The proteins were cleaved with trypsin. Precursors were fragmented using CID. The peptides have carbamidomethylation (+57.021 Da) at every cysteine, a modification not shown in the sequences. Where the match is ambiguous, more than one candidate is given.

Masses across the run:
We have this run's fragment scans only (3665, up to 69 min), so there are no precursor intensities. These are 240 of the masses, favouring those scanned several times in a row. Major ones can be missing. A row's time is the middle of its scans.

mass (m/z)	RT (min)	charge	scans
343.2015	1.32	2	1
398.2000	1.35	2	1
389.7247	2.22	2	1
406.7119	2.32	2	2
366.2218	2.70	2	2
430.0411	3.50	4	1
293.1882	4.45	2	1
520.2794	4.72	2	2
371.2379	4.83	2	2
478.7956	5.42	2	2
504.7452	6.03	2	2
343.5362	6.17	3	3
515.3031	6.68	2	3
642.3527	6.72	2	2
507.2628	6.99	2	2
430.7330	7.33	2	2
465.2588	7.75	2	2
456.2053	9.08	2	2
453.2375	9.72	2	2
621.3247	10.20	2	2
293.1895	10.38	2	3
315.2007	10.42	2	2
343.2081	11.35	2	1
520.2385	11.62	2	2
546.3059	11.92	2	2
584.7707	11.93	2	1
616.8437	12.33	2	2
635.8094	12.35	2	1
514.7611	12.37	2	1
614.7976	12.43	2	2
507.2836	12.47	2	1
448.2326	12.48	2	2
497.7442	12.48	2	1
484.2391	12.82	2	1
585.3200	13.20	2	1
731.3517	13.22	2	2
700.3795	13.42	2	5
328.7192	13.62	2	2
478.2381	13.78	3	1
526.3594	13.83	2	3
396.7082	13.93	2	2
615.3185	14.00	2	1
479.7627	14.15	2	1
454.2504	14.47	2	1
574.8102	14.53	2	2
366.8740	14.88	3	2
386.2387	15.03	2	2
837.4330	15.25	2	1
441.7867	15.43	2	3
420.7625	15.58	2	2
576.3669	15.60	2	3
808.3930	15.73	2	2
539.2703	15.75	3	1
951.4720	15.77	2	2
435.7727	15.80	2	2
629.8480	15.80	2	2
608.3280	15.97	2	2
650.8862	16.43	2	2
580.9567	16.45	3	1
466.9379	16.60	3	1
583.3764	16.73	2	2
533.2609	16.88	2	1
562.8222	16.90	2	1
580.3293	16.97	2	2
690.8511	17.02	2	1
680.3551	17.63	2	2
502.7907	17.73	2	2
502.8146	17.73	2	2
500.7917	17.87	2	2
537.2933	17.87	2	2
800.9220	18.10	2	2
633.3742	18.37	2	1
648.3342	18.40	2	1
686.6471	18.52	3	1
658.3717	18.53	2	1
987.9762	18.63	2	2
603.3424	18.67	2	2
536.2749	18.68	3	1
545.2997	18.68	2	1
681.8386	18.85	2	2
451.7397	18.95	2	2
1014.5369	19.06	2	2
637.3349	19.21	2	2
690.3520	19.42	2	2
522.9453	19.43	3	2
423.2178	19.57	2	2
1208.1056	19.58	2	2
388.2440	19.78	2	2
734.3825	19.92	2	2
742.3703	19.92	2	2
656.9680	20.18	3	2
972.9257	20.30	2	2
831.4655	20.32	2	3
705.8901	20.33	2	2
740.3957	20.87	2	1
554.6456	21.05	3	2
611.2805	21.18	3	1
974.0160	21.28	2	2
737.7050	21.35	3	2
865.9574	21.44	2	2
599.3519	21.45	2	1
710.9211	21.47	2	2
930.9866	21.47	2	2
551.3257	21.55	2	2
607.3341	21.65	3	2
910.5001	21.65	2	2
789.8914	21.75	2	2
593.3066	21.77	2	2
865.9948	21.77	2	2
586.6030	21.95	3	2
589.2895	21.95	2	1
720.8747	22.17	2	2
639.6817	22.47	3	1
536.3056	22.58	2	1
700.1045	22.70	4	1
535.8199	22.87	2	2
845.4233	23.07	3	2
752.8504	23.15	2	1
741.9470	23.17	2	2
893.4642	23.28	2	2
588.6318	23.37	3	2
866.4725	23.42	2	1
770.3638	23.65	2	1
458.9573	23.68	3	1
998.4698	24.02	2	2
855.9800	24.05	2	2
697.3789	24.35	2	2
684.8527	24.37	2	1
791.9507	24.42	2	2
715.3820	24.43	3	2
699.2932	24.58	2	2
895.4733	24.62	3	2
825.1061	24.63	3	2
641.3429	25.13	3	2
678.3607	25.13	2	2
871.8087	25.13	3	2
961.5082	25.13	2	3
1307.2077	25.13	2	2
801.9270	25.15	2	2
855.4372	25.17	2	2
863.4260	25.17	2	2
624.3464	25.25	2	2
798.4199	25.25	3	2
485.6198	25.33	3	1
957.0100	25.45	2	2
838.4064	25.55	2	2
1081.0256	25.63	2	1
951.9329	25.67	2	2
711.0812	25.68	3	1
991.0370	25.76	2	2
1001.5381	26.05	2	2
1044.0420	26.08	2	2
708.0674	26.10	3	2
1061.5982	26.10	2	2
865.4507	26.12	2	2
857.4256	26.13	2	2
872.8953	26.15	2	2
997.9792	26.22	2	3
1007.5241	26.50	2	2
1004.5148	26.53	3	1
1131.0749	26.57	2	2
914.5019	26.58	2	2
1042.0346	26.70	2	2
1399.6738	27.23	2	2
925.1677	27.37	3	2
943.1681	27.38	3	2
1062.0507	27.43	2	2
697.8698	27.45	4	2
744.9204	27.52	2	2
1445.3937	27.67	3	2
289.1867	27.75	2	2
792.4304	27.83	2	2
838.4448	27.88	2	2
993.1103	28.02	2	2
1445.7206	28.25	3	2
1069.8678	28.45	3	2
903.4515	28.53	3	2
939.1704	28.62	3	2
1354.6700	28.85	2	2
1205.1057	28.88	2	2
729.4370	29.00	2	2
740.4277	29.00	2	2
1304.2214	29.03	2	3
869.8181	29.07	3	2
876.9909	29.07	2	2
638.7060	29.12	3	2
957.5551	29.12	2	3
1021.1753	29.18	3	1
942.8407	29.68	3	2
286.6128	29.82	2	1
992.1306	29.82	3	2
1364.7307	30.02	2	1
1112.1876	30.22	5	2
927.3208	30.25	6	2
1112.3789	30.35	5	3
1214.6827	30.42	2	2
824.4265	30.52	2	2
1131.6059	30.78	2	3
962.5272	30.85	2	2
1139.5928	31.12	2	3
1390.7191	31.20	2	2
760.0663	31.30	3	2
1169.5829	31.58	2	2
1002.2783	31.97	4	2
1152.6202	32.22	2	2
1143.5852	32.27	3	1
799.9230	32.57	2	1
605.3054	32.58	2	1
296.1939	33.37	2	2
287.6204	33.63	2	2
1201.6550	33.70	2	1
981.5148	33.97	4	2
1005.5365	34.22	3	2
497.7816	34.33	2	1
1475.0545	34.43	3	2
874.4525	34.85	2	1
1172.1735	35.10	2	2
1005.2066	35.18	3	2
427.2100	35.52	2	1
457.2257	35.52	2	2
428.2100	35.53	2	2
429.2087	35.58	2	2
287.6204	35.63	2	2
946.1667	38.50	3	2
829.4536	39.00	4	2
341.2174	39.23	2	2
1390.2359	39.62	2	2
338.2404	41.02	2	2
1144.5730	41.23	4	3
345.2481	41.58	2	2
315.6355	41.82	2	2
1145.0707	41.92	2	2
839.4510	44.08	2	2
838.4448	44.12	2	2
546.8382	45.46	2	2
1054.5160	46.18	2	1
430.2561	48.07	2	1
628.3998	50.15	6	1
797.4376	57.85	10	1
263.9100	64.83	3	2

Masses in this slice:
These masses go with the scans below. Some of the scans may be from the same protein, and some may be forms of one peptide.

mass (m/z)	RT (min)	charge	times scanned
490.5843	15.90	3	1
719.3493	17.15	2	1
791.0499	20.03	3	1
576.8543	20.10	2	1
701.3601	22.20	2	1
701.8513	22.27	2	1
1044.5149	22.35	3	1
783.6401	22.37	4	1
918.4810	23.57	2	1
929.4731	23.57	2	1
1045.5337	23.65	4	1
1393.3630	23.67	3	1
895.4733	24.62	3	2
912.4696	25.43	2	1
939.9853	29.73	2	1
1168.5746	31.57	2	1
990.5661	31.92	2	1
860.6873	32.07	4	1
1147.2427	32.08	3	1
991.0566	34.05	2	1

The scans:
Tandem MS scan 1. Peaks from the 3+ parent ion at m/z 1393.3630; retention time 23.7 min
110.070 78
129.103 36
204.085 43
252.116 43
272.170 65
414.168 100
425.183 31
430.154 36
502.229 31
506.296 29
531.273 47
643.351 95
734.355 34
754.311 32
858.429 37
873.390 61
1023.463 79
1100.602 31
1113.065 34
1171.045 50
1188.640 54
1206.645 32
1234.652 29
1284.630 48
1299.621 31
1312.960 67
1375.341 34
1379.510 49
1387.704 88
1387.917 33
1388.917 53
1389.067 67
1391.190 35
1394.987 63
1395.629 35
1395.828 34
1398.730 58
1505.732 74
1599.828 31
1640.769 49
Sequences that fit:
  IKYTHNEAVITQAEVEEVHQFTPFHEITGGNAIVEAR (confidence 0.60)
  other (confidence 0.40)
Peak assignments: 1100.602: y11, 506.296: b4, 643.351: b5 +H, 1398.730: b12, 1284.630: b22^2, 1387.704: prec-NH3^3, 110.070: H immonium

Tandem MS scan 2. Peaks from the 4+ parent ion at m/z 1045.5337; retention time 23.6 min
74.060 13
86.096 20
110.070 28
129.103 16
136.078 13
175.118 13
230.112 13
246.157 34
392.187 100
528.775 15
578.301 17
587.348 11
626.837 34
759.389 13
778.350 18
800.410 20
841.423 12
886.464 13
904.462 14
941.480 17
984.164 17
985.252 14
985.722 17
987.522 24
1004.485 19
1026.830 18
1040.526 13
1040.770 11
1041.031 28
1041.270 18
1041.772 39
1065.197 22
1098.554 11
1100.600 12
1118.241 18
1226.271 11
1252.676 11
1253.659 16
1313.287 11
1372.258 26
Sequences that fit:
  IKYTHNEAVITQAEVEEVHQFTPFHEITGGNAIVEAR picked at isotope +1 (confidence 0.55)
  other (confidence 0.45)
Peak assignments: 175.118: y1 +R, 246.157: y2 +A, 587.348: y5 +IVE, 886.464: y9, 987.522: y10 +T, 1100.600: y11 +I, 528.775: b9^2, 1026.830: b26^3, 626.837: b11-H2O^2, 1040.770: prec-H2O^4, 74.060: T immonium, 86.096: L/I immonium, 110.070: H immonium

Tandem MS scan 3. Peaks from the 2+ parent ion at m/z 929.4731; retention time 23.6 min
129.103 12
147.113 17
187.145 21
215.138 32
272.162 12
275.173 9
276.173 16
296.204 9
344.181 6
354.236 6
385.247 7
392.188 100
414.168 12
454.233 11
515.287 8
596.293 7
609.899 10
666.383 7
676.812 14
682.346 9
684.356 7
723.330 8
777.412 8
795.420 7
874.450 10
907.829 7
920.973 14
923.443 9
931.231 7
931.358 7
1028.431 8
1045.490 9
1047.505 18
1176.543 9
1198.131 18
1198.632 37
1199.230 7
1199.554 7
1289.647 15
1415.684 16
Sequences that fit: unassigned

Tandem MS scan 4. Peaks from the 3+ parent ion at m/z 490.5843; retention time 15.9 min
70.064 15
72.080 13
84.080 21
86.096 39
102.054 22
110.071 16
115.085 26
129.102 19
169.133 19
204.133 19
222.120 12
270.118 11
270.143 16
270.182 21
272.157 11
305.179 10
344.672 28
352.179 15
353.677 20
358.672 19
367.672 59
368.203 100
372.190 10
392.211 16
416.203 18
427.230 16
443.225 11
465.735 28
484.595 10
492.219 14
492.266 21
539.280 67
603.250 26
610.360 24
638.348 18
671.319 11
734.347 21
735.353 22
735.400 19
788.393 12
Sequences that fit:
  KENGYRLSESASK picked at isotope +1 (confidence 0.30)
  other (confidence 0.70)
Peak assignments: 305.179: y3 +ASK, 392.211: y4 +S, 372.190: b3 +KEN, 539.280: b9^2, 129.102: y1-H2O, 352.179: y7-H2O^2, 465.735: b8-H2O^2, 84.080: K-NH3 immonium, 86.096: L/I immonium, 102.054: E immonium

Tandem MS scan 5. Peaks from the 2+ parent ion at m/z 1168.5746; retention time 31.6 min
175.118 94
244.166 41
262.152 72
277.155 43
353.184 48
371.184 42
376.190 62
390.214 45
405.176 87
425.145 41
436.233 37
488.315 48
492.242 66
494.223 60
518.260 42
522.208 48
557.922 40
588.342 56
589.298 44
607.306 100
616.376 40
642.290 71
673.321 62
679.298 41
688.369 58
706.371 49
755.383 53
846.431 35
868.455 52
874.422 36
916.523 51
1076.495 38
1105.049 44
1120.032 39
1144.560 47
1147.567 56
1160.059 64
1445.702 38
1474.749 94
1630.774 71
Sequences that fit:
  IGTTYAVNADSVFELLSYNMK (confidence 0.90)
Peak assignments: 642.290: y5, 755.383: y6 +L, 868.455: y7 +L, 1144.560: y9 +FE, 1445.702: y12 +DSV, 1630.774: y14 +NA, 607.306: b6, 706.371: b7 +V, 518.260: b5-H2O, 589.298: b6-H2O, 688.369: b7-H2O, 874.422: b9-NH3, 1076.495: b11-NH3, 244.166: a3, 1160.059: prec-NH3^2

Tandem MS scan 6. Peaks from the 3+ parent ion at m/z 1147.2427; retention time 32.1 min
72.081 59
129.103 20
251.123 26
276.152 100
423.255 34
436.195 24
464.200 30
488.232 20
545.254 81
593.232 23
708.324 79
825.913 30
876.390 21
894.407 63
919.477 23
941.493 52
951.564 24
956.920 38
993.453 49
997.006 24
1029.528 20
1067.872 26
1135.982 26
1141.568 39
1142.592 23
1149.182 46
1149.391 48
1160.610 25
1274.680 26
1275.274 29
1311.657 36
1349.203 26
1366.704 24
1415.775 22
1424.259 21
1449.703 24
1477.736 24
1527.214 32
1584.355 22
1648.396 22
Sequences that fit:
  MFGQELLFGRLDKDTLQNVLQVWYGPDEK (confidence 0.90)
Peak assignments: 276.152: y2 +EK, 488.232: y4 +PD, 545.254: y5 +G, 708.324: y6 +Y, 894.407: y7 +W, 993.453: y8 +V, 1424.259: y24^2, 464.200: b4, 593.232: b5 +E, 825.913: b14^2, 997.006: b17^2 +TLQ, 1366.704: b23^2, 129.103: y1-H2O, 876.390: y7-H2O, 1274.680: b11-H2O, 251.123: a2, 436.195: a4, 1141.568: prec-NH3^3, 72.081: V immonium

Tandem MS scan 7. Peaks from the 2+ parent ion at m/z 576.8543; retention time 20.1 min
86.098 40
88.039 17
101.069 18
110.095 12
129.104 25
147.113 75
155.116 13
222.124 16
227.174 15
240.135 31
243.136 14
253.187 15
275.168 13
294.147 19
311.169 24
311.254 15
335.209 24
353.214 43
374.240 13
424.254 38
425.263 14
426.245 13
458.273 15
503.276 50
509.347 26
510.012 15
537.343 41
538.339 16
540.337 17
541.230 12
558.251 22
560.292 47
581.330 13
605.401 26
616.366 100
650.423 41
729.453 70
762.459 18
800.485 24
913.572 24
Sequences that fit:
  [Gln->pyro-Glu]-QKLALIEVQK (confidence 0.99)
Peak assignments: 147.113: y1 +K, 275.168: y2 +Q, 374.240: y3 +V, 503.276: y4 +E, 616.366: y5 +I, 729.453: y6 +L, 800.485: y7 +A, 913.572: y8 +L, 240.135: b2 +[Gln->pyro-Glu]-QK, 353.214: b3 +L, 424.254: b4 +A, 537.343: b5 +L, 650.423: b6 +I, 129.104: y1-H2O, 222.124: b2-H2O, 335.209: b3-H2O, 509.347: a5, 227.174: internal-LI, 243.136: internal-IE, 86.098: L/I immonium

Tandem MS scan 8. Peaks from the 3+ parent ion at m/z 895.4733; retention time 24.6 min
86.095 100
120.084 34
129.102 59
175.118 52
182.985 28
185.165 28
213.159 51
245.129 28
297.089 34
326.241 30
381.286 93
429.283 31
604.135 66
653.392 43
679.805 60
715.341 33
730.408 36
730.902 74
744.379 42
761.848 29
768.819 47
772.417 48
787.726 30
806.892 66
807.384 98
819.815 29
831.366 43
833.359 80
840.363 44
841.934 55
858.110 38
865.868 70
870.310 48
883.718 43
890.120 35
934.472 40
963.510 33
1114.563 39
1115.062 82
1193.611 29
Sequences that fit: unassigned

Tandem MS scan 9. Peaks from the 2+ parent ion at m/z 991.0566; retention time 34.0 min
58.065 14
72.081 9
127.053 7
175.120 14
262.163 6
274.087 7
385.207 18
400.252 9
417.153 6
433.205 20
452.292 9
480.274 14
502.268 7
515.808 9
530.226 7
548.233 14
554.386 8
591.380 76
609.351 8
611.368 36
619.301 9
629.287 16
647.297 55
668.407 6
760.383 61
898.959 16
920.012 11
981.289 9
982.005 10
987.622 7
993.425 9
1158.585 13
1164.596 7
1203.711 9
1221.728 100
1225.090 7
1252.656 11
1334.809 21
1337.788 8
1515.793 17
Sequences that fit:
  N[Deamidated]FLGDVIPPGITIVAQAVR (confidence 0.90)
Peak assignments: 175.120: y1 +R, 1221.728: y12, 611.368: y12^2, 1334.809: y13 +I, 433.205: b4, 548.233: b5 +D, 647.297: b6 +V, 760.383: b7 +I, 1203.711: y12-H2O, 530.226: b5-H2O, 629.287: b6-H2O, 619.301: a6, 385.207: internal-LGDV, 72.081: V immonium

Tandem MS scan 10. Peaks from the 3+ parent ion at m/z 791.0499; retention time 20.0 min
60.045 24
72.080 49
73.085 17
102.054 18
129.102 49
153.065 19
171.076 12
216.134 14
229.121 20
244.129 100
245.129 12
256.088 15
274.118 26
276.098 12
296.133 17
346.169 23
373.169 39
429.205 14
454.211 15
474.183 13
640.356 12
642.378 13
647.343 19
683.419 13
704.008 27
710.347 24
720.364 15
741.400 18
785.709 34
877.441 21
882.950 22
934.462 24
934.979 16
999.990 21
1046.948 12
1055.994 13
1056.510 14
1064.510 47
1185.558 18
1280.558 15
Sequences that fit:
  SGVEMNSNIFHESGIEAHVSVK (confidence 0.60)
  other (confidence 0.40)
Peak assignments: 720.364: y13^2, 877.441: y16^2 +SNI, 934.462: y17^2 +N, 999.990: y18^2 +M, 1064.510: y19^2 +E, 244.129: b3 +SGV, 373.169: b4 +E, 129.102: y1-H2O, 1055.994: y19-NH3^2, 60.045: a1, 216.134: a3, 429.205: internal-NSNI, 72.080: V immonium, 102.054: E immonium

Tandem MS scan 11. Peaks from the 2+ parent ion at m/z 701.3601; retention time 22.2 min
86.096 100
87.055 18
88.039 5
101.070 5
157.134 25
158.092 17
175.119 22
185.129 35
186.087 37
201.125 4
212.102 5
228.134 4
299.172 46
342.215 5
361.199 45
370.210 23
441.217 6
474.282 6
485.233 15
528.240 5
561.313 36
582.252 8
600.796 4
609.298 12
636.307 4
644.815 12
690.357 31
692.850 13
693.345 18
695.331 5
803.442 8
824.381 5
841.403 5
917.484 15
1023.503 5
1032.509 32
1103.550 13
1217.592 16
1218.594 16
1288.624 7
Sequences that fit:
  IANADNLESIWR (confidence 0.99)
Peak assignments: 175.119: y1 +R, 361.199: y2 +W, 474.282: y3 +I, 561.313: y4 +S, 690.357: y5 +E, 803.442: y6 +L, 917.484: y7 +N, 1032.509: y8 +D, 1103.550: y9 +A, 1217.592: y10 +N, 609.298: y10^2, 1288.624: y11 +A, 644.815: y11^2, 185.129: b2 +IA, 299.172: b3 +N, 370.210: b4 +A, 485.233: b5 +D, 841.403: b8 +NLE, 158.092: y1-NH3, 636.307: y11-NH3^2, 582.252: b6-NH3, 695.331: b7-NH3, 824.381: b8-NH3, 1023.503: b10-H2O, 157.134: a2, 342.215: a4, 692.850: prec-NH3^2, 186.087: internal-AN, 201.125: internal-SI, 228.134: internal-NL, 86.096: L/I immonium, 87.055: N immonium, 88.039: D immonium, 693.345: prec-NH3^2 M+1, 1218.594: y10 M+1

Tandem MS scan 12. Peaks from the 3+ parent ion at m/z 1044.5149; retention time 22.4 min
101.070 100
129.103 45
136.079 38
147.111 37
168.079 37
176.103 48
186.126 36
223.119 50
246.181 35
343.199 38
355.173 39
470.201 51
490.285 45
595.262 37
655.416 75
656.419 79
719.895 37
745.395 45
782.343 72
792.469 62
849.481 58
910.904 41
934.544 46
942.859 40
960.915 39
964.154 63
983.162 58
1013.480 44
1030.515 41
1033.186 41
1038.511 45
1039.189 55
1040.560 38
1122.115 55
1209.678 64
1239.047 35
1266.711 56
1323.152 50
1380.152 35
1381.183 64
Sequences that fit:
  WGKDCQDYQVATQIATGQFAAHPAIQVK (confidence 0.90)
Peak assignments: 147.111: y1 +K, 246.181: y2 +V, 655.416: y6, 792.469: y7 +H, 934.544: y9 +AA, 1209.678: y11 +QF, 1266.711: y12 +G, 719.895: y14^2 +AT, 1323.152: y24^2, 1239.047: b22^2, 129.103: y1-H2O, 355.173: b3-NH3, 470.201: b4-NH3, 782.343: b13-NH3^2, 1038.511: prec-H2O^3, 343.199: internal-TQI, 101.070: Q immonium

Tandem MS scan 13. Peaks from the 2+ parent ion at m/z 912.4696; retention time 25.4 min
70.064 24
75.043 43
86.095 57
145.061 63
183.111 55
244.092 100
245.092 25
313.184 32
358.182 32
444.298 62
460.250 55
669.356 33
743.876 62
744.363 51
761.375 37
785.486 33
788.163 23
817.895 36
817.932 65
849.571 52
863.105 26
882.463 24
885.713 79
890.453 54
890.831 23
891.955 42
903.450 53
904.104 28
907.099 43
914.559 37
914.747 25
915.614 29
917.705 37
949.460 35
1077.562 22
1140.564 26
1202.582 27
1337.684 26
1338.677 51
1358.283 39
Sequences that fit:
  LMANSAGSVADLVEVGIR and a sodium ion in place of a proton (+21.982 Da), position not fixed by the fragments (confidence 0.40)
  other (confidence 0.60)
Peak assignments: 444.298: y4, 785.486: y7 +LVE, 903.450: prec-H2O^2, 86.095: L/I immonium

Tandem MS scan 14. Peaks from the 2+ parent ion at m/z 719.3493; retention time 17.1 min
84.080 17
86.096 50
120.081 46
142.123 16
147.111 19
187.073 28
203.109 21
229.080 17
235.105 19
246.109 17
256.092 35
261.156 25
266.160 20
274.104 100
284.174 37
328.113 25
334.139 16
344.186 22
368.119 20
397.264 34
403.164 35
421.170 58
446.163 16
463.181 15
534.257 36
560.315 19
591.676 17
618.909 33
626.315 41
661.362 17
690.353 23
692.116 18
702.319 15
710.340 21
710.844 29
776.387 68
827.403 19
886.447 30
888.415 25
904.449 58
Sequences that fit:
  DASFIQN[Deamidated]TYLHK (confidence 0.98)
Peak assignments: 147.111: y1 +K, 284.174: y2 +H, 397.264: y3 +L, 560.315: y4 +Y, 661.362: y5 +T, 776.387: y6 +N[Deamidated], 904.449: y7 +Q, 626.315: y10^2 +SFI, 187.073: b2 +DA, 274.104: b3 +S, 421.170: b4 +F, 534.257: b5 +I, 266.160: y2-H2O, 886.447: y7-H2O, 256.092: b3-H2O, 403.164: b4-H2O, 246.109: a3, 710.340: prec-H2O^2, 710.844: prec-NH3^2, 235.105: internal-SF, 261.156: internal-FI, 84.080: K-NH3 immonium, 86.096: L/I immonium, 120.081: F immonium

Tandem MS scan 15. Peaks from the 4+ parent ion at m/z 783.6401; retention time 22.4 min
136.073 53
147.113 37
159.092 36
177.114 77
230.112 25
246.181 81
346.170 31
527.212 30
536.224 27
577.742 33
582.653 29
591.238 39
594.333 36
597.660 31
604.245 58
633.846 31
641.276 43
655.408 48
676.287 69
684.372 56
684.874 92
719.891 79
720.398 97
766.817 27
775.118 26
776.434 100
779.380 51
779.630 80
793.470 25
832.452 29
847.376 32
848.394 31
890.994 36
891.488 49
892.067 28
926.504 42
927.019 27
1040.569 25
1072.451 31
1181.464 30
Same neutral mass as scan 12, in a different charge state and at about the same time. Shared peaks include that scan's y1, y2, y6 and y14^2.
Sequences that fit:
  WGKDCQDYQVATQIATGQFAAHPAIQVK (confidence 0.90)
Peak assignments: 147.113: y1 +K, 246.181: y2 +V, 655.408: y6, 633.846: y12^2, 684.372: y13^2 +T, 719.891: y14^2 +A, 776.434: y15^2 +I, 890.994: y17^2 +TQ, 594.333: y17^3, 926.504: y18^2 +A, 527.212: b8^2, 1181.464: b9 +Q, 591.238: b9^2, 676.287: b11^2 +VA, 847.376: b14^2 +TQI, 779.380: prec-NH3^4, 230.112: internal-TQ, 136.073: Y immonium, 159.092: W immonium, 684.874: y13^2 M+1, 720.398: y14^2 M+1, 779.630: prec-NH3^4 M+1

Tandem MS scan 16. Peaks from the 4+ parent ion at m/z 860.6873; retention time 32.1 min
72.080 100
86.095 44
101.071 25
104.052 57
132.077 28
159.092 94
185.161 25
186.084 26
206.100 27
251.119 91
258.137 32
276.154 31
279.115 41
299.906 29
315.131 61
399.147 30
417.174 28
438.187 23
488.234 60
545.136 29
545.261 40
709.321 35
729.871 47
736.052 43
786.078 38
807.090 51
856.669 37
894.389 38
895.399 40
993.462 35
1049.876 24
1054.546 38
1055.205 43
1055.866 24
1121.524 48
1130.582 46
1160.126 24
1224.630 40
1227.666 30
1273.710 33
The same neutral mass as scan 6, in a different charge state and at about the same time. Recurring here: scan 6's y2, y4, y5, y7 and y8.
Sequences that fit:
  MFGQELLFGRLDKDTLQNVLQVWYGPDEK (confidence 0.90)
Peak assignments: 276.154: y2 +EK, 488.234: y4 +PD, 545.261: y5 +G, 894.389: y7 +WY, 993.462: y8 +V, 1121.524: y9 +Q, 1054.546: y27^3, 279.115: b2 +MF, 736.052: b19^3, 1160.126: b20^2 +L, 251.119: a2, 315.131: internal-GQE, 399.147: internal-GPDE, 72.080: V immonium, 86.095: L/I immonium, 101.071: Q immonium, 104.052: M immonium, 159.092: W immonium, 895.399: y7 M+1

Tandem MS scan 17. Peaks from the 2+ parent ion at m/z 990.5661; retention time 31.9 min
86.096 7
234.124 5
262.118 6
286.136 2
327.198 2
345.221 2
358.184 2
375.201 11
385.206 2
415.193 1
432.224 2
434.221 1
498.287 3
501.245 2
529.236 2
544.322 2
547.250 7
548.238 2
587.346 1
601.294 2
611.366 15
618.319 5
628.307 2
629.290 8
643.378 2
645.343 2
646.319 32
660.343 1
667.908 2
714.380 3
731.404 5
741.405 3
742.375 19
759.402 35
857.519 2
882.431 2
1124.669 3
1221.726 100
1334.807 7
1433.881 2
Compared with scan 9, this peptide measures about 0.98 Da lighter. The peaks in common include that scan's y12, y12^2 and y13. Shifted by that mass: that scan's b4 to 432.224, b5 to 547.250, b6 to 646.319, b7 to 759.402.
Sequences that fit:
  NFLGDVIPPGITIVAQAVR (confidence 0.99)
Peak assignments: 345.221: y3 +AVR, 544.322: y5 +AQ, 643.378: y6 +V, 857.519: y8 +TI, 1124.669: y11 +PGI, 1221.726: y12 +P, 611.366: y12^2, 1334.807: y13 +I, 667.908: y13^2, 1433.881: y14 +V, 262.118: b2 +NF, 375.201: b3 +L, 432.224: b4 +G, 547.250: b5 +D, 646.319: b6 +V, 759.402: b7 +I, 415.193: b4-NH3, 529.236: b5-H2O, 628.307: b6-H2O, 629.290: b6-NH3, 742.375: b7-NH3, 234.124: a2, 618.319: a6, 731.404: a7, 385.206: internal-LGDV, 86.096: L/I immonium

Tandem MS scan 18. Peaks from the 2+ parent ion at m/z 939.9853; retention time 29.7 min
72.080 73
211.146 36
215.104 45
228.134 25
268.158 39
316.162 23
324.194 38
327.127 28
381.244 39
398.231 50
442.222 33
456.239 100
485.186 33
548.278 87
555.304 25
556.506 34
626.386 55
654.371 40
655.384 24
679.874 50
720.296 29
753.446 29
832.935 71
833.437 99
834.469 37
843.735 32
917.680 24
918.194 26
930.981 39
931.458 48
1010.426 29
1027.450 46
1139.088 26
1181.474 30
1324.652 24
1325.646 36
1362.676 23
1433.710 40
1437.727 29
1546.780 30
Sequences that fit:
  VDVQLVVVQLAETNWK plus a calcium ion in place of two protons (+37.947 Da), site not determined (confidence 0.90)
Peak assignments: 548.278: y4, 1027.450: y8, 1324.652: y11 +VVV, 1437.727: y12 +L, 832.935: y14^2 +VQ, 215.104: b2 +VD, 442.222: b4 +VQ, 555.304: b5 +L, 654.371: b6 +V, 753.446: b7 +V, 1546.780: b14, 316.162: y2-NH3, 1010.426: y8-NH3, 626.386: a6, 930.981: prec-H2O^2, 931.458: prec-NH3^2, 228.134: internal-VQ, 456.239: internal-DVQL, 72.080: V immonium, 833.437: y14^2 M+1, 1325.646: y11 M+1

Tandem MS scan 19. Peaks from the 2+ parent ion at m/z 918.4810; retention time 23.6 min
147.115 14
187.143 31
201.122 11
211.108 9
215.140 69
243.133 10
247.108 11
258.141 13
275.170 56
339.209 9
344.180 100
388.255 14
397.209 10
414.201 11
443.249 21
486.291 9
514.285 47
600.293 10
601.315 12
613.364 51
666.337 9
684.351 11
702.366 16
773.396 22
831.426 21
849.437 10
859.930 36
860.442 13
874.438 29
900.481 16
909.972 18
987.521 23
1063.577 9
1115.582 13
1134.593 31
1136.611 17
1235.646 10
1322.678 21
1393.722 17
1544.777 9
Sequences that fit:
  TLEVASTFLTCPQIQK (confidence 0.99)
Peak assignments: 147.115: y1 +K, 275.170: y2 +Q, 388.255: y3 +I, 613.364: y5 +PQ, 773.396: y6 +C, 874.438: y7 +T, 987.521: y8 +L, 1134.593: y9 +F, 1235.646: y10 +T, 1322.678: y11 +S, 1393.722: y12 +A, 215.140: b2 +TL, 344.180: b3 +E, 443.249: b4 +V, 514.285: b5 +A, 601.315: b6 +S, 702.366: b7 +T, 849.437: b8 +F, 1063.577: b10 +LT, 258.141: y2-NH3, 684.351: b7-H2O, 831.426: b8-H2O, 1544.777: b14-NH3, 187.143: a2, 486.291: a5, 909.972: prec-NH3^2, 243.133: internal-LE

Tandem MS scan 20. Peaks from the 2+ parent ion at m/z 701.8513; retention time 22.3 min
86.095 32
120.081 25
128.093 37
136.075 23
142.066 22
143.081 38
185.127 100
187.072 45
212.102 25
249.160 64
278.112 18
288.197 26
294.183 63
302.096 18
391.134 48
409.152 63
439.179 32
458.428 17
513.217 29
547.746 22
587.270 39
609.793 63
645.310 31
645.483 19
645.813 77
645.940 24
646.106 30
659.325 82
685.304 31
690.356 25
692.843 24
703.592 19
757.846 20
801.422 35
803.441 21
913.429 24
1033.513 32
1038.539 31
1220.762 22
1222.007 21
Relative to scan 11, the neutral mass is about 0.98 Da heavier. The peaks in common include that scan's b2, y5 and y6. Moved by the same mass, divided by the ion's charge: that scan's y10^2 to 609.793, y11^2 to 645.310.
Sequences that fit:
  IANADN[Deamidated]LESIWR (confidence 0.60)
  IAN[Deamidated]ADNLESIWR (confidence 0.05)
  other (confidence 0.35)
The peaks do not settle the modification site.
Peak assignments for the first candidate: 690.356: y5, 803.441: y6 +L, 609.793: y10^2, 645.310: y11^2 +A, 185.127: b2 +IA, 692.843: prec-H2O^2, 302.096: internal-ADN[Deamidated], 86.095: L/I immonium

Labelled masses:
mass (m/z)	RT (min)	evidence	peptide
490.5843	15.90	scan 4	KENGYRLSESASK picked at isotope +1 (only a guess)
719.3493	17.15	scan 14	DASFIQN[Deamidated]TYLHK
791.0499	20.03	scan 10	SGVEMNSNIFHESGIEAHVSVK (uncertain)
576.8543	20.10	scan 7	[Gln->pyro-Glu]-QKLALIEVQK
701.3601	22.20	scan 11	IANADNLESIWR
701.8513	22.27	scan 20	IANADN[Deamidated]LESIWR (uncertain)
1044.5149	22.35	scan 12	WGKDCQDYQVATQIATGQFAAHPAIQVK
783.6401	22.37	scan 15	WGKDCQDYQVATQIATGQFAAHPAIQVK
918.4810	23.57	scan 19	TLEVASTFLTCPQIQK
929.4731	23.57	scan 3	unassigned
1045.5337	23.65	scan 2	IKYTHNEAVITQAEVEEVHQFTPFHEITGGNAIVEAR picked at isotope +1 (uncertain)
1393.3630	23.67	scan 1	IKYTHNEAVITQAEVEEVHQFTPFHEITGGNAIVEAR (uncertain)
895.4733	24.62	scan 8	unassigned
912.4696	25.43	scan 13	LMANSAGSVADLVEVGIR and a sodium ion in place of a proton (+21.982 Da), position not fixed by the fragments (only a guess)
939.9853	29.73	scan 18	VDVQLVVVQLAETNWK, carrying a calcium ion in place of two protons (+37.947 Da) at an undetermined site
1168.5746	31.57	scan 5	IGTTYAVNADSVFELLSYNMK
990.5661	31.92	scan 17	NFLGDVIPPGITIVAQAVR
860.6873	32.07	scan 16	MFGQELLFGRLDKDTLQNVLQVWYGPDEK
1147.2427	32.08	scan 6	MFGQELLFGRLDKDTLQNVLQVWYGPDEK
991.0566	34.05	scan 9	N[Deamidated]FLGDVIPPGITIVAQAVR